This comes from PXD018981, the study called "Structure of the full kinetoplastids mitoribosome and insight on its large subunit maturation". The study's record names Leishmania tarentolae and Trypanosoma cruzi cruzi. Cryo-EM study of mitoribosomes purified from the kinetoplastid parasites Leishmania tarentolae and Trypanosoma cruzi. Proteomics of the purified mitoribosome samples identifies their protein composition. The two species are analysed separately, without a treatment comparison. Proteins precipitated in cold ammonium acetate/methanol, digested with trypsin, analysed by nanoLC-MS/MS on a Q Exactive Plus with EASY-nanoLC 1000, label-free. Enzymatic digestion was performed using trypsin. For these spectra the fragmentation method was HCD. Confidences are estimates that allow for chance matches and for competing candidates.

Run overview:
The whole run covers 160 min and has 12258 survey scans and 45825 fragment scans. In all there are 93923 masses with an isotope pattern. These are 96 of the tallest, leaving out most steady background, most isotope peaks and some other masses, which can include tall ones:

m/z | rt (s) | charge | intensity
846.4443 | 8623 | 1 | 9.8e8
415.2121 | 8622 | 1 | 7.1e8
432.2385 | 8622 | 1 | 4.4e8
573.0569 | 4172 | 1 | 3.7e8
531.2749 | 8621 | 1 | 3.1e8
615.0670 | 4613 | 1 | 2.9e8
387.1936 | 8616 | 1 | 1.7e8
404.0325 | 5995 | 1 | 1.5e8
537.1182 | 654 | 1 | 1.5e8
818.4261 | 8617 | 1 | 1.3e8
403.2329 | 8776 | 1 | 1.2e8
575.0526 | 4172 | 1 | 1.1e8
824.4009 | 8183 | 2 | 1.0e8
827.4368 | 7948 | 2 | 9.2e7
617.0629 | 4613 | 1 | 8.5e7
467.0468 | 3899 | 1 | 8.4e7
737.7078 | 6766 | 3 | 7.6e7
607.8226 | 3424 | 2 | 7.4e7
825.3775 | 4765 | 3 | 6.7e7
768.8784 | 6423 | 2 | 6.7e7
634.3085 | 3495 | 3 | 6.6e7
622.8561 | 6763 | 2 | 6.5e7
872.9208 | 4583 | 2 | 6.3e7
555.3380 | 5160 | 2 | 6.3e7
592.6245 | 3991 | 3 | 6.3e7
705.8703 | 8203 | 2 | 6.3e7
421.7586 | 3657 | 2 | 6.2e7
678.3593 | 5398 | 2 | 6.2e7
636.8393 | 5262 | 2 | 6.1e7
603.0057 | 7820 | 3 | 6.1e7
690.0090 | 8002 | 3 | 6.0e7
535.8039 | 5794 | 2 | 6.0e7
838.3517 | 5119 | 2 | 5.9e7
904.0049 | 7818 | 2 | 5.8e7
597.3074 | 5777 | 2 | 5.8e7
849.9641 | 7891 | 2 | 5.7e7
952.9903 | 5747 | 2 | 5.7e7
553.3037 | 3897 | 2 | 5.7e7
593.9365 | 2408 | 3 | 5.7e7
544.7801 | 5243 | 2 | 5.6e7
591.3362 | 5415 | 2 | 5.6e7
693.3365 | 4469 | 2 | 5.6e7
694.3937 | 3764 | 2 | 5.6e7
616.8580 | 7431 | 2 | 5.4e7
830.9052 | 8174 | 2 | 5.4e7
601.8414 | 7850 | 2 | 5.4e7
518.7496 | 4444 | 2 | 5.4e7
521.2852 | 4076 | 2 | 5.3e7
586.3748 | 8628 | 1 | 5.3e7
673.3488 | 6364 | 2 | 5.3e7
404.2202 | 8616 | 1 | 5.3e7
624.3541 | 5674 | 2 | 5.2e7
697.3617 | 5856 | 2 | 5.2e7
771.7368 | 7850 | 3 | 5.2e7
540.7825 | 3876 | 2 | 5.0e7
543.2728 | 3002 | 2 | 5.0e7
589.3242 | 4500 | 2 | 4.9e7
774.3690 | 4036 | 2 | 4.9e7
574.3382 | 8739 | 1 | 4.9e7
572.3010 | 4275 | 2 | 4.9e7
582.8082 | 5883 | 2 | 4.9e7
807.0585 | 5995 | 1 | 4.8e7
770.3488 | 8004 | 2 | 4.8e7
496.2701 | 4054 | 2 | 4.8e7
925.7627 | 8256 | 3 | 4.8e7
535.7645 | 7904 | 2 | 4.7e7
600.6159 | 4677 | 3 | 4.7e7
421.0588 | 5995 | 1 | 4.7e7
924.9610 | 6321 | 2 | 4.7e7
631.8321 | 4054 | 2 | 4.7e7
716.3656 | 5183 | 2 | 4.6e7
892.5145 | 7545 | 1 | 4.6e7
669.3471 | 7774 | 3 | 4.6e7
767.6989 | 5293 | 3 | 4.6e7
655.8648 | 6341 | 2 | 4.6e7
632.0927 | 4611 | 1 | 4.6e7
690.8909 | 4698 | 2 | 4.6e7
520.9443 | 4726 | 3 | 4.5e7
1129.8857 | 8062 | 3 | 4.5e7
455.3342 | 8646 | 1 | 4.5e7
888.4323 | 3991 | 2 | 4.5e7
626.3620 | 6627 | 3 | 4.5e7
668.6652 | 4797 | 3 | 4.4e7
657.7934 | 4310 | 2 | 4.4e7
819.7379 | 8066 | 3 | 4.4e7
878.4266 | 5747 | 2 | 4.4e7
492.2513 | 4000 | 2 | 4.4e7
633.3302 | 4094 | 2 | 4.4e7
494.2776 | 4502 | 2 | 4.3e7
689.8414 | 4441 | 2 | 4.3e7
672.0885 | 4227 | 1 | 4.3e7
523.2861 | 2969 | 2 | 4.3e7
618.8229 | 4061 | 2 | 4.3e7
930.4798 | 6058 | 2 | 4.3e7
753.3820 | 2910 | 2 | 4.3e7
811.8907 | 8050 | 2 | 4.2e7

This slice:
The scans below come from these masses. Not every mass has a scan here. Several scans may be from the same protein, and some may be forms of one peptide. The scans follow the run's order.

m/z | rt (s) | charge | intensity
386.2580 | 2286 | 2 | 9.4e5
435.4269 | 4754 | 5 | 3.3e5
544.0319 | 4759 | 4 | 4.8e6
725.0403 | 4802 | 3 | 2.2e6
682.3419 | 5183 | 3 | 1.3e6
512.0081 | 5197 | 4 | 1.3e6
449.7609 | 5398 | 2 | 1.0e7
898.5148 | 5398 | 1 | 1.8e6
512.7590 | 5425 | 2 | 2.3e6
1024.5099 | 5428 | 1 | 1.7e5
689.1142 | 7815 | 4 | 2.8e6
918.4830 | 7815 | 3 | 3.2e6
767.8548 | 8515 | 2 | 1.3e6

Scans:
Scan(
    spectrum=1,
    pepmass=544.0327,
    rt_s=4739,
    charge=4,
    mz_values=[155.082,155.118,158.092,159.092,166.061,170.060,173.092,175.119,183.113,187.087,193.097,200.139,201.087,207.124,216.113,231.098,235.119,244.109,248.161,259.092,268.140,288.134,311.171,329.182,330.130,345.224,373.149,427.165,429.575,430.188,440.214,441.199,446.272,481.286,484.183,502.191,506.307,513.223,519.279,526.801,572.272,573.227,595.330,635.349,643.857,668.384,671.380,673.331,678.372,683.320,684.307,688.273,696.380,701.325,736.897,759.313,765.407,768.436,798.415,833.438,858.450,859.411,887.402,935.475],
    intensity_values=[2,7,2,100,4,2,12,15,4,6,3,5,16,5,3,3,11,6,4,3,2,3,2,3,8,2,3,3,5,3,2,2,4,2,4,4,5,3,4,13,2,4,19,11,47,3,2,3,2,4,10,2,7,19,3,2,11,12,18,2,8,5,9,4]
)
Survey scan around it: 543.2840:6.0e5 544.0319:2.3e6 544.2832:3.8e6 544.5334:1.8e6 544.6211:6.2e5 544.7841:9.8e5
Best candidate: KAEEWGWPHQRPPQTGLR
Estimated probability: 0.99
Source protein: Large ribosomal subunit protein uL23m (LtaPh_2509400, A0A640KI00)
Ion assignments:
- y_1-NH3, 158.092
- W immonium, 159.092
- int. AE-CO, 173.092
- y_1, 175.119
- b_2-NH3, 183.113
- b_2, 200.139
- int. AE, 201.087
- int. PH-CO, 207.124
- int. WG-CO, 216.113
- int. EE-CO, 231.098
- int. PH, 235.119
- int. WG, 244.109
- int. EE, 259.092
- b_3-H2O, 311.171
- b_3, 329.182
- int. AEE, 330.130
- y_3, 345.224
- int. EWG, 373.149
- y_11³⁺, 429.575
- int. WGW, 430.188
- b_4-H2O, 440.214
- b_4-NH3, 441.199
- y_4, 446.272
- int. EEWG, 502.191
- int. PHQR, 519.279
- y_9²⁺, 526.801
- y_10²⁺, 595.330
- y_11-NH3²⁺, 635.349
- y_11²⁺, 643.857
- y_6, 671.380
- a_6, 673.331
- b_6-H2O, 683.320
- b_6, 701.325
- y_12²⁺, 736.897
- y_13²⁺, 765.407
- y_7, 768.436
- y_14²⁺, 858.450
- a_7, 859.411
- b_7, 887.402

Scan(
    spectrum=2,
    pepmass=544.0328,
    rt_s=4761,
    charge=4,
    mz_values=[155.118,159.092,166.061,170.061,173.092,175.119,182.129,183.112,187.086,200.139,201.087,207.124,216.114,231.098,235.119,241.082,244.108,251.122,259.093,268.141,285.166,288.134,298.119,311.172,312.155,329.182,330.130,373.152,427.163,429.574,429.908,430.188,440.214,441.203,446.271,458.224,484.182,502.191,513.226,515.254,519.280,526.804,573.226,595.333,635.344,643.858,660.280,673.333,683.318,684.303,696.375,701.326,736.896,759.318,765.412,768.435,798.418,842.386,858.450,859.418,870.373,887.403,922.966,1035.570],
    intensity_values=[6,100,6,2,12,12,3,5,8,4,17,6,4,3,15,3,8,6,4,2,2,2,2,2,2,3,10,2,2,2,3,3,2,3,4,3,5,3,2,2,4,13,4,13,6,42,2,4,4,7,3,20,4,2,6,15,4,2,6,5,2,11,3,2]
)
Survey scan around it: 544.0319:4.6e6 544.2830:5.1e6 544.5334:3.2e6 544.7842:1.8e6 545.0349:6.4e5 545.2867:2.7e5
The same precursor as scan 1 and at about the same time. Shared peaks include scan 1's y_7, y_9²⁺, y_10²⁺, y_11²⁺, y_11³⁺, y_12²⁺, y_13²⁺ and y_14²⁺.
Best candidate: KAEEWGWPHQRPPQTGLR
Estimated probability: 0.99
Source protein: Large ribosomal subunit protein uL23m (LtaPh_2509400, A0A640KI00)
Ion assignments:
- W immonium, 159.092
- int. AE-CO, 173.092
- y_1, 175.119
- b_2-H2O, 182.129
- b_2-NH3, 183.112
- b_2, 200.139
- int. AE, 201.087
- int. PH-CO, 207.124
- int. WG-CO, 216.114
- int. EE-CO, 231.098
- int. PH, 235.119
- int. EE-H2O, 241.082
- int. WG, 244.108
- int. EE, 259.093
- int. QR, 285.166
- b_3-H2O, 311.172
- b_3-NH3, 312.155
- b_3, 329.182
- int. AEE, 330.130
- int. EWG, 373.152
- y_11³⁺, 429.574
- y_11³⁺ iso1, 429.908
- int. WGW, 430.188
- b_4-H2O, 440.214
- b_4-NH3, 441.203
- y_4, 446.271
- b_4, 458.224
- int. EEWG, 502.191
- int. PHQR, 519.280
- y_9²⁺, 526.804
- y_10²⁺, 595.333
- y_11-NH3²⁺, 635.344
- y_11²⁺, 643.858
- a_6, 673.333
- b_6-H2O, 683.318
- b_6-NH3, 684.303
- b_6, 701.326
- y_12²⁺, 736.896
- y_13²⁺, 765.412
- y_7, 768.435
- y_14²⁺, 858.450
- b_7-NH3, 870.373
- b_7, 887.403
- y_15²⁺, 922.966
- y_9-NH3, 1035.570

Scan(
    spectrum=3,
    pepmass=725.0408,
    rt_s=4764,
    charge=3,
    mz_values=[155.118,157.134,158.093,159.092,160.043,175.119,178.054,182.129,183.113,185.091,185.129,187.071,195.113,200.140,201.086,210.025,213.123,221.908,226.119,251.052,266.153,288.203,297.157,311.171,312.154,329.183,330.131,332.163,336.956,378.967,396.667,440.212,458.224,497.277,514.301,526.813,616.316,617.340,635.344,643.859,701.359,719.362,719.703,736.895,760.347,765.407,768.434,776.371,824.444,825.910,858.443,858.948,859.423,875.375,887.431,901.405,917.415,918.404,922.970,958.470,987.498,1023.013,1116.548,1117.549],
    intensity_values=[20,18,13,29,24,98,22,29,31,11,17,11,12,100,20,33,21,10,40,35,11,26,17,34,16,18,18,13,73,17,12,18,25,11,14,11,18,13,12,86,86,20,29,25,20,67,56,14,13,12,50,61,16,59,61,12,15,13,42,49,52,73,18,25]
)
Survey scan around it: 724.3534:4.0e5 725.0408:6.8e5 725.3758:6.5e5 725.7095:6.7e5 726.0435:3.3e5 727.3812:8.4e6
Same neutral mass as scan 1, at another charge and at about the same time. The peaks in common include scan 1's b_2, b_3, y_1, y_7, y_11²⁺, y_12²⁺, y_13²⁺ and y_14²⁺.
Best candidate: KAEEWGWPHQRPPQTGLR
Estimated probability: 0.99
Source protein: Large ribosomal subunit protein uL23m (LtaPh_2509400, A0A640KI00)
Ion assignments:
- y_1-NH3, 158.093
- W immonium, 159.092
- y_1, 175.119
- b_2-H2O, 182.129
- b_2-NH3, 183.113
- int. PP, 195.113
- b_2, 200.140
- int. AE, 201.086
- int. PQ, 226.119
- y_2, 288.203
- b_3-H2O, 311.171
- b_3-NH3, 312.154
- b_3, 329.183
- int. AEE, 330.131
- b_4-H2O, 440.212
- b_4, 458.224
- y_11-NH3²⁺, 635.344
- y_11²⁺, 643.859
- parent-NH3³⁺, 719.362
- parent-NH3³⁺ iso1, 719.703
- y_12²⁺, 736.895
- y_13²⁺, 765.407
- y_7, 768.434
- y_14²⁺, 858.443
- y_14²⁺ iso1, 858.948
- y_15²⁺, 922.970
- y_16²⁺, 987.498
- y_17²⁺, 1023.013

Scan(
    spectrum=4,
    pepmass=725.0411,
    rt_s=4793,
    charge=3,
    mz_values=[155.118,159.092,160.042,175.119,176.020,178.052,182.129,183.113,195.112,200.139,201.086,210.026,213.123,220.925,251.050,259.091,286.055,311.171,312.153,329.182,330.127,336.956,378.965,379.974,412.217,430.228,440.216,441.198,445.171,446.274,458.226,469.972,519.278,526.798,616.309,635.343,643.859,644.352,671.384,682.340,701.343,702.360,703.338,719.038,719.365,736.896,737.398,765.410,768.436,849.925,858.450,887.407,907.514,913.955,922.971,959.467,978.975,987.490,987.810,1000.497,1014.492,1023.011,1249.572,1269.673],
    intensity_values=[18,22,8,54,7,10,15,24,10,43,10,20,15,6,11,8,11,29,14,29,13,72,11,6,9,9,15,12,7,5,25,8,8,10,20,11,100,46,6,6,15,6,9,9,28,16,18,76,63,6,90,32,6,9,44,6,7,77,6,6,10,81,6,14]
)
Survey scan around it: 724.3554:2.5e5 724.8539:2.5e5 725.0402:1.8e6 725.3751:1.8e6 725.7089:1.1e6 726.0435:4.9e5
Same neutral mass as scan 1, in a different charge state. The peaks in common include scan 1's y_4, y_6, y_7, y_9²⁺, y_11²⁺, y_12²⁺, y_13²⁺ and y_14²⁺.
Best candidate: KAEEWGWPHQRPPQTGLR
Estimated probability: 0.99
Source protein: Large ribosomal subunit protein uL23m (LtaPh_2509400, A0A640KI00)
Ion assignments:
- W immonium, 159.092
- y_1, 175.119
- b_2-H2O, 182.129
- b_2-NH3, 183.113
- int. PP, 195.112
- b_2, 200.139
- int. AE, 201.086
- int. EE, 259.091
- b_3-H2O, 311.171
- b_3-NH3, 312.153
- b_3, 329.182
- int. AEE, 330.127
- a_4, 430.228
- b_4-H2O, 440.216
- b_4-NH3, 441.198
- int. EEW, 445.171
- y_4, 446.274
- b_4, 458.226
- int. PHQR, 519.278
- y_9²⁺, 526.798
- y_11-NH3²⁺, 635.343
- y_11²⁺, 643.859
- y_6, 671.384
- y_17³⁺, 682.340
- b_11²⁺, 703.338
- parent-H2O³⁺, 719.038
- parent-NH3³⁺, 719.365
- y_12²⁺, 736.896
- y_12²⁺ iso1, 737.398
- y_13²⁺, 765.410
- y_7, 768.436
- y_14-NH3²⁺, 849.925
- y_14²⁺, 858.450
- b_7, 887.407
- y_8-NH3, 907.514
- y_15-H2O²⁺, 913.955
- y_15²⁺, 922.971
- y_16-NH3²⁺, 978.975
- y_16²⁺, 987.490
- y_17-NH3²⁺, 1014.492
- y_17²⁺, 1023.011
- b_10, 1249.572
- y_11-NH3, 1269.673

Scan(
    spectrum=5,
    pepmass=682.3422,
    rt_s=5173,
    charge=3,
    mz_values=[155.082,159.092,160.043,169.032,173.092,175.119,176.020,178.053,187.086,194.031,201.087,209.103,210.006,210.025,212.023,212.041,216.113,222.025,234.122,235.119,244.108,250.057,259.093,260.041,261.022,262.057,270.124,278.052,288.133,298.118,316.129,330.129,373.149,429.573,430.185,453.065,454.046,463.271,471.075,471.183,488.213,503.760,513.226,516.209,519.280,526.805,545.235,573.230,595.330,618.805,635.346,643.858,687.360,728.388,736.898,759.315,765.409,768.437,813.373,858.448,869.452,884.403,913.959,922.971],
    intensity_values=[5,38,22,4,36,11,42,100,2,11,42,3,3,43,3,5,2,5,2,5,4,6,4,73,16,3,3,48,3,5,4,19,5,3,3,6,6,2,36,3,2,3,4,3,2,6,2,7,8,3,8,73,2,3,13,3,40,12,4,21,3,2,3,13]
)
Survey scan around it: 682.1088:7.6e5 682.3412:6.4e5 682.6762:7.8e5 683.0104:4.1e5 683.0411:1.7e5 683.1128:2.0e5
Compared with scan 3, this peptide measures about 128.10 Da lighter. Recurring here: scan 3's y_1, y_7, y_11²⁺, y_12²⁺, y_13²⁺, y_14²⁺ and y_15²⁺. Moved by the same mass: that scan's b_3 to 201.087 (b_2 here), b_4 to 330.129 (b_3 here).
Best candidate: AEEWGWPHQRPPQTGLR
Estimated probability: 0.99
Source protein: Large ribosomal subunit protein uL23m (LtaPh_2509400, A0A640KI00)
Ion assignments:
- W immonium, 159.092
- a_2, 173.092
- y_1, 175.119
- b_2, 201.087
- int. WG-CO, 216.113
- int. PH, 235.119
- int. WG, 244.108
- int. EE, 259.093
- int. EW-CO, 288.133
- int. EW-H2O, 298.118
- int. EW, 316.129
- b_3, 330.129
- int. EWG, 373.149
- int. WGW, 430.185
- b_8-H2O²⁺, 488.213
- b_4, 516.209
- int. PHQR, 519.280
- y_9²⁺, 526.805
- a_5, 545.235
- b_5, 573.230
- y_10²⁺, 595.330
- y_11-NH3²⁺, 635.346
- y_11²⁺, 643.858
- y_12-NH3²⁺, 728.388
- y_12²⁺, 736.898
- b_6, 759.315
- y_13²⁺, 765.409
- y_7, 768.437
- y_14²⁺, 858.448
- y_15-H2O²⁺, 913.959
- y_15²⁺, 922.971

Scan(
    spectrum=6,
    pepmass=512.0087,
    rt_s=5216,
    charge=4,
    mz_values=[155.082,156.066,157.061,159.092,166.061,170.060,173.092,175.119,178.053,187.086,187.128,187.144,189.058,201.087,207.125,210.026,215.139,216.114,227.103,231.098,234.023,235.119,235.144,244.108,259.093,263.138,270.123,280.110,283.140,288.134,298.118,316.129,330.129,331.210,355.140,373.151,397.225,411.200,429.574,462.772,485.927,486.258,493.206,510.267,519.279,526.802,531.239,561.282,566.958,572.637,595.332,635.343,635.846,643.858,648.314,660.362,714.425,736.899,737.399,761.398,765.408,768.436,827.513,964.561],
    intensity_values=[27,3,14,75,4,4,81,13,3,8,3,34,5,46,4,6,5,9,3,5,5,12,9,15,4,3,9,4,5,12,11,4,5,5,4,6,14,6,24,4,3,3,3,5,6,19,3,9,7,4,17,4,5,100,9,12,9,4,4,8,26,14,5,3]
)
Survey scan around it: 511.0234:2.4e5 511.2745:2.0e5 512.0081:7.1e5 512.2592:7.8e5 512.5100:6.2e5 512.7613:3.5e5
Same neutral mass as scan 5, at another charge. The peaks in common include scan 5's b_3, y_1, y_7, y_9²⁺, y_10²⁺, y_11²⁺, y_12²⁺ and y_13²⁺.
Best candidate: AEEWGWPHQRPPQTGLR
Estimated probability: 0.99
Source protein: Large ribosomal subunit protein uL23m (LtaPh_2509400, A0A640KI00)
Ion assignments:
- W immonium, 159.092
- a_2, 173.092
- y_1, 175.119
- b_2, 201.087
- int. PH-CO, 207.125
- int. WG-CO, 216.114
- int. EE-CO, 231.098
- int. PH, 235.119
- int. WG, 244.108
- int. EE, 259.093
- int. EW-CO, 288.134
- int. EW-H2O, 298.118
- int. EW, 316.129
- b_3, 330.129
- int. EWG-H2O, 355.140
- int. EWG, 373.151
- y_10³⁺, 397.225
- y_11³⁺, 429.574
- y_8²⁺, 462.772
- int. PHQR, 519.279
- y_9²⁺, 526.802
- y_14³⁺, 572.637
- y_10²⁺, 595.332
- y_11-NH3²⁺, 635.343
- y_11-NH3²⁺ iso1, 635.846
- y_11²⁺, 643.858
- y_12²⁺, 736.899
- y_12²⁺ iso1, 737.399
- y_13²⁺, 765.408
- y_7, 768.436

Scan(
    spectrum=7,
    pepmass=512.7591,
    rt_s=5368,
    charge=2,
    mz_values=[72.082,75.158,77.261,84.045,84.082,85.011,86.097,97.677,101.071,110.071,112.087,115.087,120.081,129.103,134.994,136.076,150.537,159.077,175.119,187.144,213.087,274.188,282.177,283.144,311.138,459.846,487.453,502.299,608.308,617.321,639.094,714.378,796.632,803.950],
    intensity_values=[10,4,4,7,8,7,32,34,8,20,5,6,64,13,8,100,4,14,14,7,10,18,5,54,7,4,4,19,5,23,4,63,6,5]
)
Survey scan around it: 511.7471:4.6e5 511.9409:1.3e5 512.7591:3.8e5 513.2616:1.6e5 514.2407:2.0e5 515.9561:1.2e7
Best candidate: YFPDVEVR
Estimated probability: 0.99
Source protein: Large ribosomal subunit protein uL23m (LtaPh_2509400, A0A640KI00)
Ion assignments:
- V immonium, 72.082
- E-H2O immonium, 84.045
- R-NH3 immonium, 112.087
- F immonium, 120.081
- Y immonium, 136.076
- y_1, 175.119
- int. PD, 213.087
- y_2, 274.188
- a_2, 283.144
- b_2, 311.138
- y_4, 502.299
- y_5, 617.321
- y_6, 714.378

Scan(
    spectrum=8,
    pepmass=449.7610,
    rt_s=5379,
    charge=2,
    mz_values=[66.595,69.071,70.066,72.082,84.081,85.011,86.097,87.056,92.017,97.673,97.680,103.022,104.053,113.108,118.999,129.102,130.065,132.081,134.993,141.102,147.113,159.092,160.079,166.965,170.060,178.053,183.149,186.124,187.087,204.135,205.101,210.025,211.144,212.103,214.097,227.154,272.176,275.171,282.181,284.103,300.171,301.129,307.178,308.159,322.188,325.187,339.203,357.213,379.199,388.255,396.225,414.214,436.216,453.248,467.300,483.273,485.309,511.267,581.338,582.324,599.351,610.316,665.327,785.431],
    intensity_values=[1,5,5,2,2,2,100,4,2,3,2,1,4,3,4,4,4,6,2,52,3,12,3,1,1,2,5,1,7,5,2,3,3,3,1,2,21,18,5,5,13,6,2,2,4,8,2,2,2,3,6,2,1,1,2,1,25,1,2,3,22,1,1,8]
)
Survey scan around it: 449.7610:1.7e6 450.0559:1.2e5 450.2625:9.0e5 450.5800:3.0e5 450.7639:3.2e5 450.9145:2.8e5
Best candidate: IWNPIAGK
Estimated probability: 0.99
Source protein: Large ribosomal subunit protein uL23m (LtaPh_2509400, A0A640KI00)
Ion assignments:
- P immonium, 70.066
- K-NH3 immonium, 84.081
- L/I immonium, 86.097
- N immonium, 87.056
- y_1-H2O, 129.102
- y_1, 147.113
- W immonium, 159.092
- int. PI-CO, 183.149
- y_2-H2O, 186.124
- y_2, 204.135
- int. PI, 211.144
- int. NP, 212.103
- a_2, 272.176
- y_3, 275.171
- int. PIA, 282.181
- b_2, 300.171
- int. WN, 301.129
- int. NPI, 325.187
- int. PIAG, 339.203
- y_4, 388.255
- int. NPIA, 396.225
- b_3, 414.214
- a_4, 483.273
- y_5, 485.309
- b_4, 511.267
- y_6-NH3, 582.324
- y_6, 599.351
- y_7, 785.431

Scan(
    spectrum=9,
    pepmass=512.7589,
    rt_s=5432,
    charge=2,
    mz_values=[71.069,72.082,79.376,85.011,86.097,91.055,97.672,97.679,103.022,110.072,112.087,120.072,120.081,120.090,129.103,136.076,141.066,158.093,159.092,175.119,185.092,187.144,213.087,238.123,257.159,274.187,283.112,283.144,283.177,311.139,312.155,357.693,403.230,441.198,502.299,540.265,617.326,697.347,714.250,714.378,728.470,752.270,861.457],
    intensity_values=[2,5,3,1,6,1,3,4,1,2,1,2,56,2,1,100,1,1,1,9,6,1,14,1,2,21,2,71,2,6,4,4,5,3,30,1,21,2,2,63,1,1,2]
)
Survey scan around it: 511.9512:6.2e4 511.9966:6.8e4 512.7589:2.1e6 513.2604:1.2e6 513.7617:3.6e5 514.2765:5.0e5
Same precursor as scan 7. The peaks in common include scan 7's b_2, y_1, y_2, y_4, y_5 and y_6.
Best candidate: YFPDVEVR
Estimated probability: 0.99
Source protein: Large ribosomal subunit protein uL23m (LtaPh_2509400, A0A640KI00)
Ion assignments:
- V immonium, 72.082
- R-NH3 immonium, 112.087
- F immonium, 120.081
- Y immonium, 136.076
- y_1-NH3, 158.093
- y_1, 175.119
- int. PD-CO, 185.092
- int. PD, 213.087
- y_2-NH3, 257.159
- y_2, 274.187
- a_2, 283.144
- b_2, 311.139
- int. PDV, 312.155
- y_6²⁺, 357.693
- y_3, 403.230
- int. PDVE, 441.198
- y_4, 502.299
- int. PDVEV, 540.265
- y_5, 617.326
- y_6-NH3, 697.347
- y_6, 714.378

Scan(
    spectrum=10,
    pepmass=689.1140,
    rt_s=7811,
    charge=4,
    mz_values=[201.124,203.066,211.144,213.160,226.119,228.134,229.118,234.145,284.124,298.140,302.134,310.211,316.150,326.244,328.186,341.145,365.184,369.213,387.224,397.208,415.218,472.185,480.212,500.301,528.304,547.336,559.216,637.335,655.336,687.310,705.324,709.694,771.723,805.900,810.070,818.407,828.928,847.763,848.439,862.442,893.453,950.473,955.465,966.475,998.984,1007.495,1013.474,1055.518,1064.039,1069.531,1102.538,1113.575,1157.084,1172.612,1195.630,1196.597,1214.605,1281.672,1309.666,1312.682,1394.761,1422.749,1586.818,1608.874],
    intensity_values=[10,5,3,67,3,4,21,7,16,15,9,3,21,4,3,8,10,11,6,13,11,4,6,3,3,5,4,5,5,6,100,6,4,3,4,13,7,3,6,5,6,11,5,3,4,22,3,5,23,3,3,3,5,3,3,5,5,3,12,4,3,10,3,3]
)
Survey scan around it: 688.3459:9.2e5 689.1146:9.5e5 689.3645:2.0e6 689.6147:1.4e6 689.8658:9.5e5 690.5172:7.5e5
Best candidate: LVLDSVLNNETSRPIFHIPQDMSK
Estimated probability: 0.99
Source protein: Large ribosomal subunit protein uL23m (LtaPh_2509400, A0A640KI00)
Ion assignments:
- int. LD-CO, 201.124
- int. DS, 203.066
- int. PI, 211.144
- b_2, 213.160
- int. PQ, 226.119
- int. LN, 228.134
- int. LD, 229.118
- y_2, 234.145
- int. DSV-H2O, 284.124
- int. LDS-H2O, 298.140
- int. DSV, 302.134
- int. LDS, 316.150
- b_3, 326.244
- int. VLD, 328.186
- int. PQD, 341.145
- y_3, 365.184
- int. VLDS, 415.218
- int. PQDM, 472.185
- y_4, 480.212
- b_5, 528.304
- int. PQDMS, 559.216
- y_6-H2O, 687.310
- y_6, 705.324
- y_18³⁺, 709.694
- y_20³⁺, 771.723
- y_21³⁺, 810.070
- y_7, 818.407
- y_14²⁺, 828.928
- y_22³⁺, 847.763
- y_15²⁺, 893.453
- y_16²⁺, 950.473
- y_8, 955.465
- y_17-NH3²⁺, 998.984
- y_17²⁺, 1007.495
- y_18-NH3²⁺, 1055.518
- y_18²⁺, 1064.039
- y_9, 1102.538
- y_19²⁺, 1113.575
- y_20²⁺, 1157.084
- y_21²⁺, 1214.605
- y_11, 1312.682

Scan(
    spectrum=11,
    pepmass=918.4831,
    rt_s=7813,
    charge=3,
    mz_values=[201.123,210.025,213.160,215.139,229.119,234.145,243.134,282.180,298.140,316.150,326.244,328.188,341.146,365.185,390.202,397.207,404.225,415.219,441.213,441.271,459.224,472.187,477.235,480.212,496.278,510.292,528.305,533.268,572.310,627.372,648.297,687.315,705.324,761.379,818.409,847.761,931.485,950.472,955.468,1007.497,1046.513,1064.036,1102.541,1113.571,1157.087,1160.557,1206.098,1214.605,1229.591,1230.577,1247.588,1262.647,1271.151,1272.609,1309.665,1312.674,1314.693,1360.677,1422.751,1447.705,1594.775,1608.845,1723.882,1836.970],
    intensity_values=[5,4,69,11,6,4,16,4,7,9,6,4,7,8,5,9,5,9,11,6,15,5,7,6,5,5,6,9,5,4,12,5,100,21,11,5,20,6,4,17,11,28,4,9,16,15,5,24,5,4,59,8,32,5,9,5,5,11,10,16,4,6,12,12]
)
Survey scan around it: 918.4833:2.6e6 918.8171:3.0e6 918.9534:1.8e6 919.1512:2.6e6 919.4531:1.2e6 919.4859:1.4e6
The same neutral mass as scan 10, in a different charge state and at about the same time. Recurring here: scan 10's y_11, y_16²⁺, y_17²⁺, y_18²⁺, y_19²⁺, y_20²⁺, y_21²⁺ and y_22³⁺.
Best candidate: LVLDSVLNNETSRPIFHIPQDMSK
Estimated probability: 0.99
Source protein: Large ribosomal subunit protein uL23m (LtaPh_2509400, A0A640KI00)
Ion assignments:
- int. LD-CO, 201.123
- b_2, 213.160
- int. LD, 229.119
- y_2, 234.145
- int. LDS-H2O, 298.140
- int. LDS, 316.150
- b_3, 326.244
- int. VLD, 328.188
- int. PQD, 341.146
- y_3, 365.185
- int. VLDS, 415.219
- b_4, 441.271
- int. PQDM, 472.187
- y_4, 480.212
- b_5-H2O, 510.292
- b_5, 528.305
- b_6, 627.372
- y_6-H2O, 687.315
- y_6, 705.324
- y_7, 818.409
- y_22³⁺, 847.761
- y_16²⁺, 950.472
- y_8, 955.468
- y_17²⁺, 1007.497
- y_18²⁺, 1064.036
- y_9, 1102.541
- y_19²⁺, 1113.571
- y_20²⁺, 1157.087
- y_21-NH3²⁺, 1206.098
- y_21²⁺, 1214.605
- y_22²⁺, 1271.151
- y_11, 1312.674

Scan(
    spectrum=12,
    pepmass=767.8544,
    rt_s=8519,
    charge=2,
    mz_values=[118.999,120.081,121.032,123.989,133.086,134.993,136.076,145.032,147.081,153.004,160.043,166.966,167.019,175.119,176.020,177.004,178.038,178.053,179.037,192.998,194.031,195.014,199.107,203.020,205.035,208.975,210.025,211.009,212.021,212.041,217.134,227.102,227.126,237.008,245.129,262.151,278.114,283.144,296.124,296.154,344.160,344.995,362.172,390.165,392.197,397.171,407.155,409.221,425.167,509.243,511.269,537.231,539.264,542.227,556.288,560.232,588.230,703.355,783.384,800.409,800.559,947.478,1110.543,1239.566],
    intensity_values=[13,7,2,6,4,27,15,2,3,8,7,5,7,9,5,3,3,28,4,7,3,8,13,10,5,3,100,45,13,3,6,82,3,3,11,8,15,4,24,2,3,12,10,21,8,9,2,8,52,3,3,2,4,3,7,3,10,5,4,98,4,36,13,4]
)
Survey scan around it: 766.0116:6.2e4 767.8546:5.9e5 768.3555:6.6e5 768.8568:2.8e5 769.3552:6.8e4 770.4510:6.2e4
Best candidate: (pyro)-QSPEYFPFFFSR
Estimated probability: 0.99
Source protein: Large ribosomal subunit protein uL23m (LtaPh_2509400, A0A640KI00)
Ion assignments:
- F immonium, 120.081
- Y immonium, 136.076
- y_1, 175.119
- int. PE-CO, 199.107
- int. FP-CO, 217.134
- int. PE, 227.102
- int. FP, 245.129
- y_2, 262.151
- b_3-H2O, 278.114
- b_3, 296.124
- int. PEY, 390.165
- y_3-NH3, 392.197
- a_4, 397.171
- b_4-H2O, 407.155
- y_3, 409.221
- b_4, 425.167
- int. PEYF, 537.231
- y_4-NH3, 539.264
- y_4, 556.288
- a_5, 560.232
- b_5, 588.230
- y_5, 703.355
- y_6-NH3, 783.384
- y_6, 800.409
- y_7, 947.478
- y_8, 1110.543

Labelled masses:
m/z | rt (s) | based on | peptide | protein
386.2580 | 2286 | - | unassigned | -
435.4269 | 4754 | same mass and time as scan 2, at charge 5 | KAEEWGWPHQRPPQTGLR | Large ribosomal subunit protein uL23m (A0A640KI00)
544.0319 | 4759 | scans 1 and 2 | KAEEWGWPHQRPPQTGLR | Large ribosomal subunit protein uL23m (A0A640KI00)
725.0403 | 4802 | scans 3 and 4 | KAEEWGWPHQRPPQTGLR | Large ribosomal subunit protein uL23m (A0A640KI00)
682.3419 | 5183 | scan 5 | AEEWGWPHQRPPQTGLR | Large ribosomal subunit protein uL23m (A0A640KI00)
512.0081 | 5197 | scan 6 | AEEWGWPHQRPPQTGLR | Large ribosomal subunit protein uL23m (A0A640KI00)
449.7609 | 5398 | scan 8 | IWNPIAGK | Large ribosomal subunit protein uL23m (A0A640KI00)
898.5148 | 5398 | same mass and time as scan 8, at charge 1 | IWNPIAGK | Large ribosomal subunit protein uL23m (A0A640KI00)
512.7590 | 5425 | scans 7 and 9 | YFPDVEVR | Large ribosomal subunit protein uL23m (A0A640KI00)
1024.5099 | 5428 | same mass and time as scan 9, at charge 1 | YFPDVEVR | Large ribosomal subunit protein uL23m (A0A640KI00)
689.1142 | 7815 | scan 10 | LVLDSVLNNETSRPIFHIPQDMSK | Large ribosomal subunit protein uL23m (A0A640KI00)
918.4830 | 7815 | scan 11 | LVLDSVLNNETSRPIFHIPQDMSK | Large ribosomal subunit protein uL23m (A0A640KI00)
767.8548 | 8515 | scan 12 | (pyro)-QSPEYFPFFFSR | Large ribosomal subunit protein uL23m (A0A640KI00)

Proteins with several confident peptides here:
- Scans 1, 2, 3, 4, 5, 6, 7, 8, 9, 10, 11 and 12: 6 peptides of Large ribosomal subunit protein uL23m (LtaPh_2509400, A0A640KI00). These scans cover residues 105-112 and 119-180 of its 256 residues.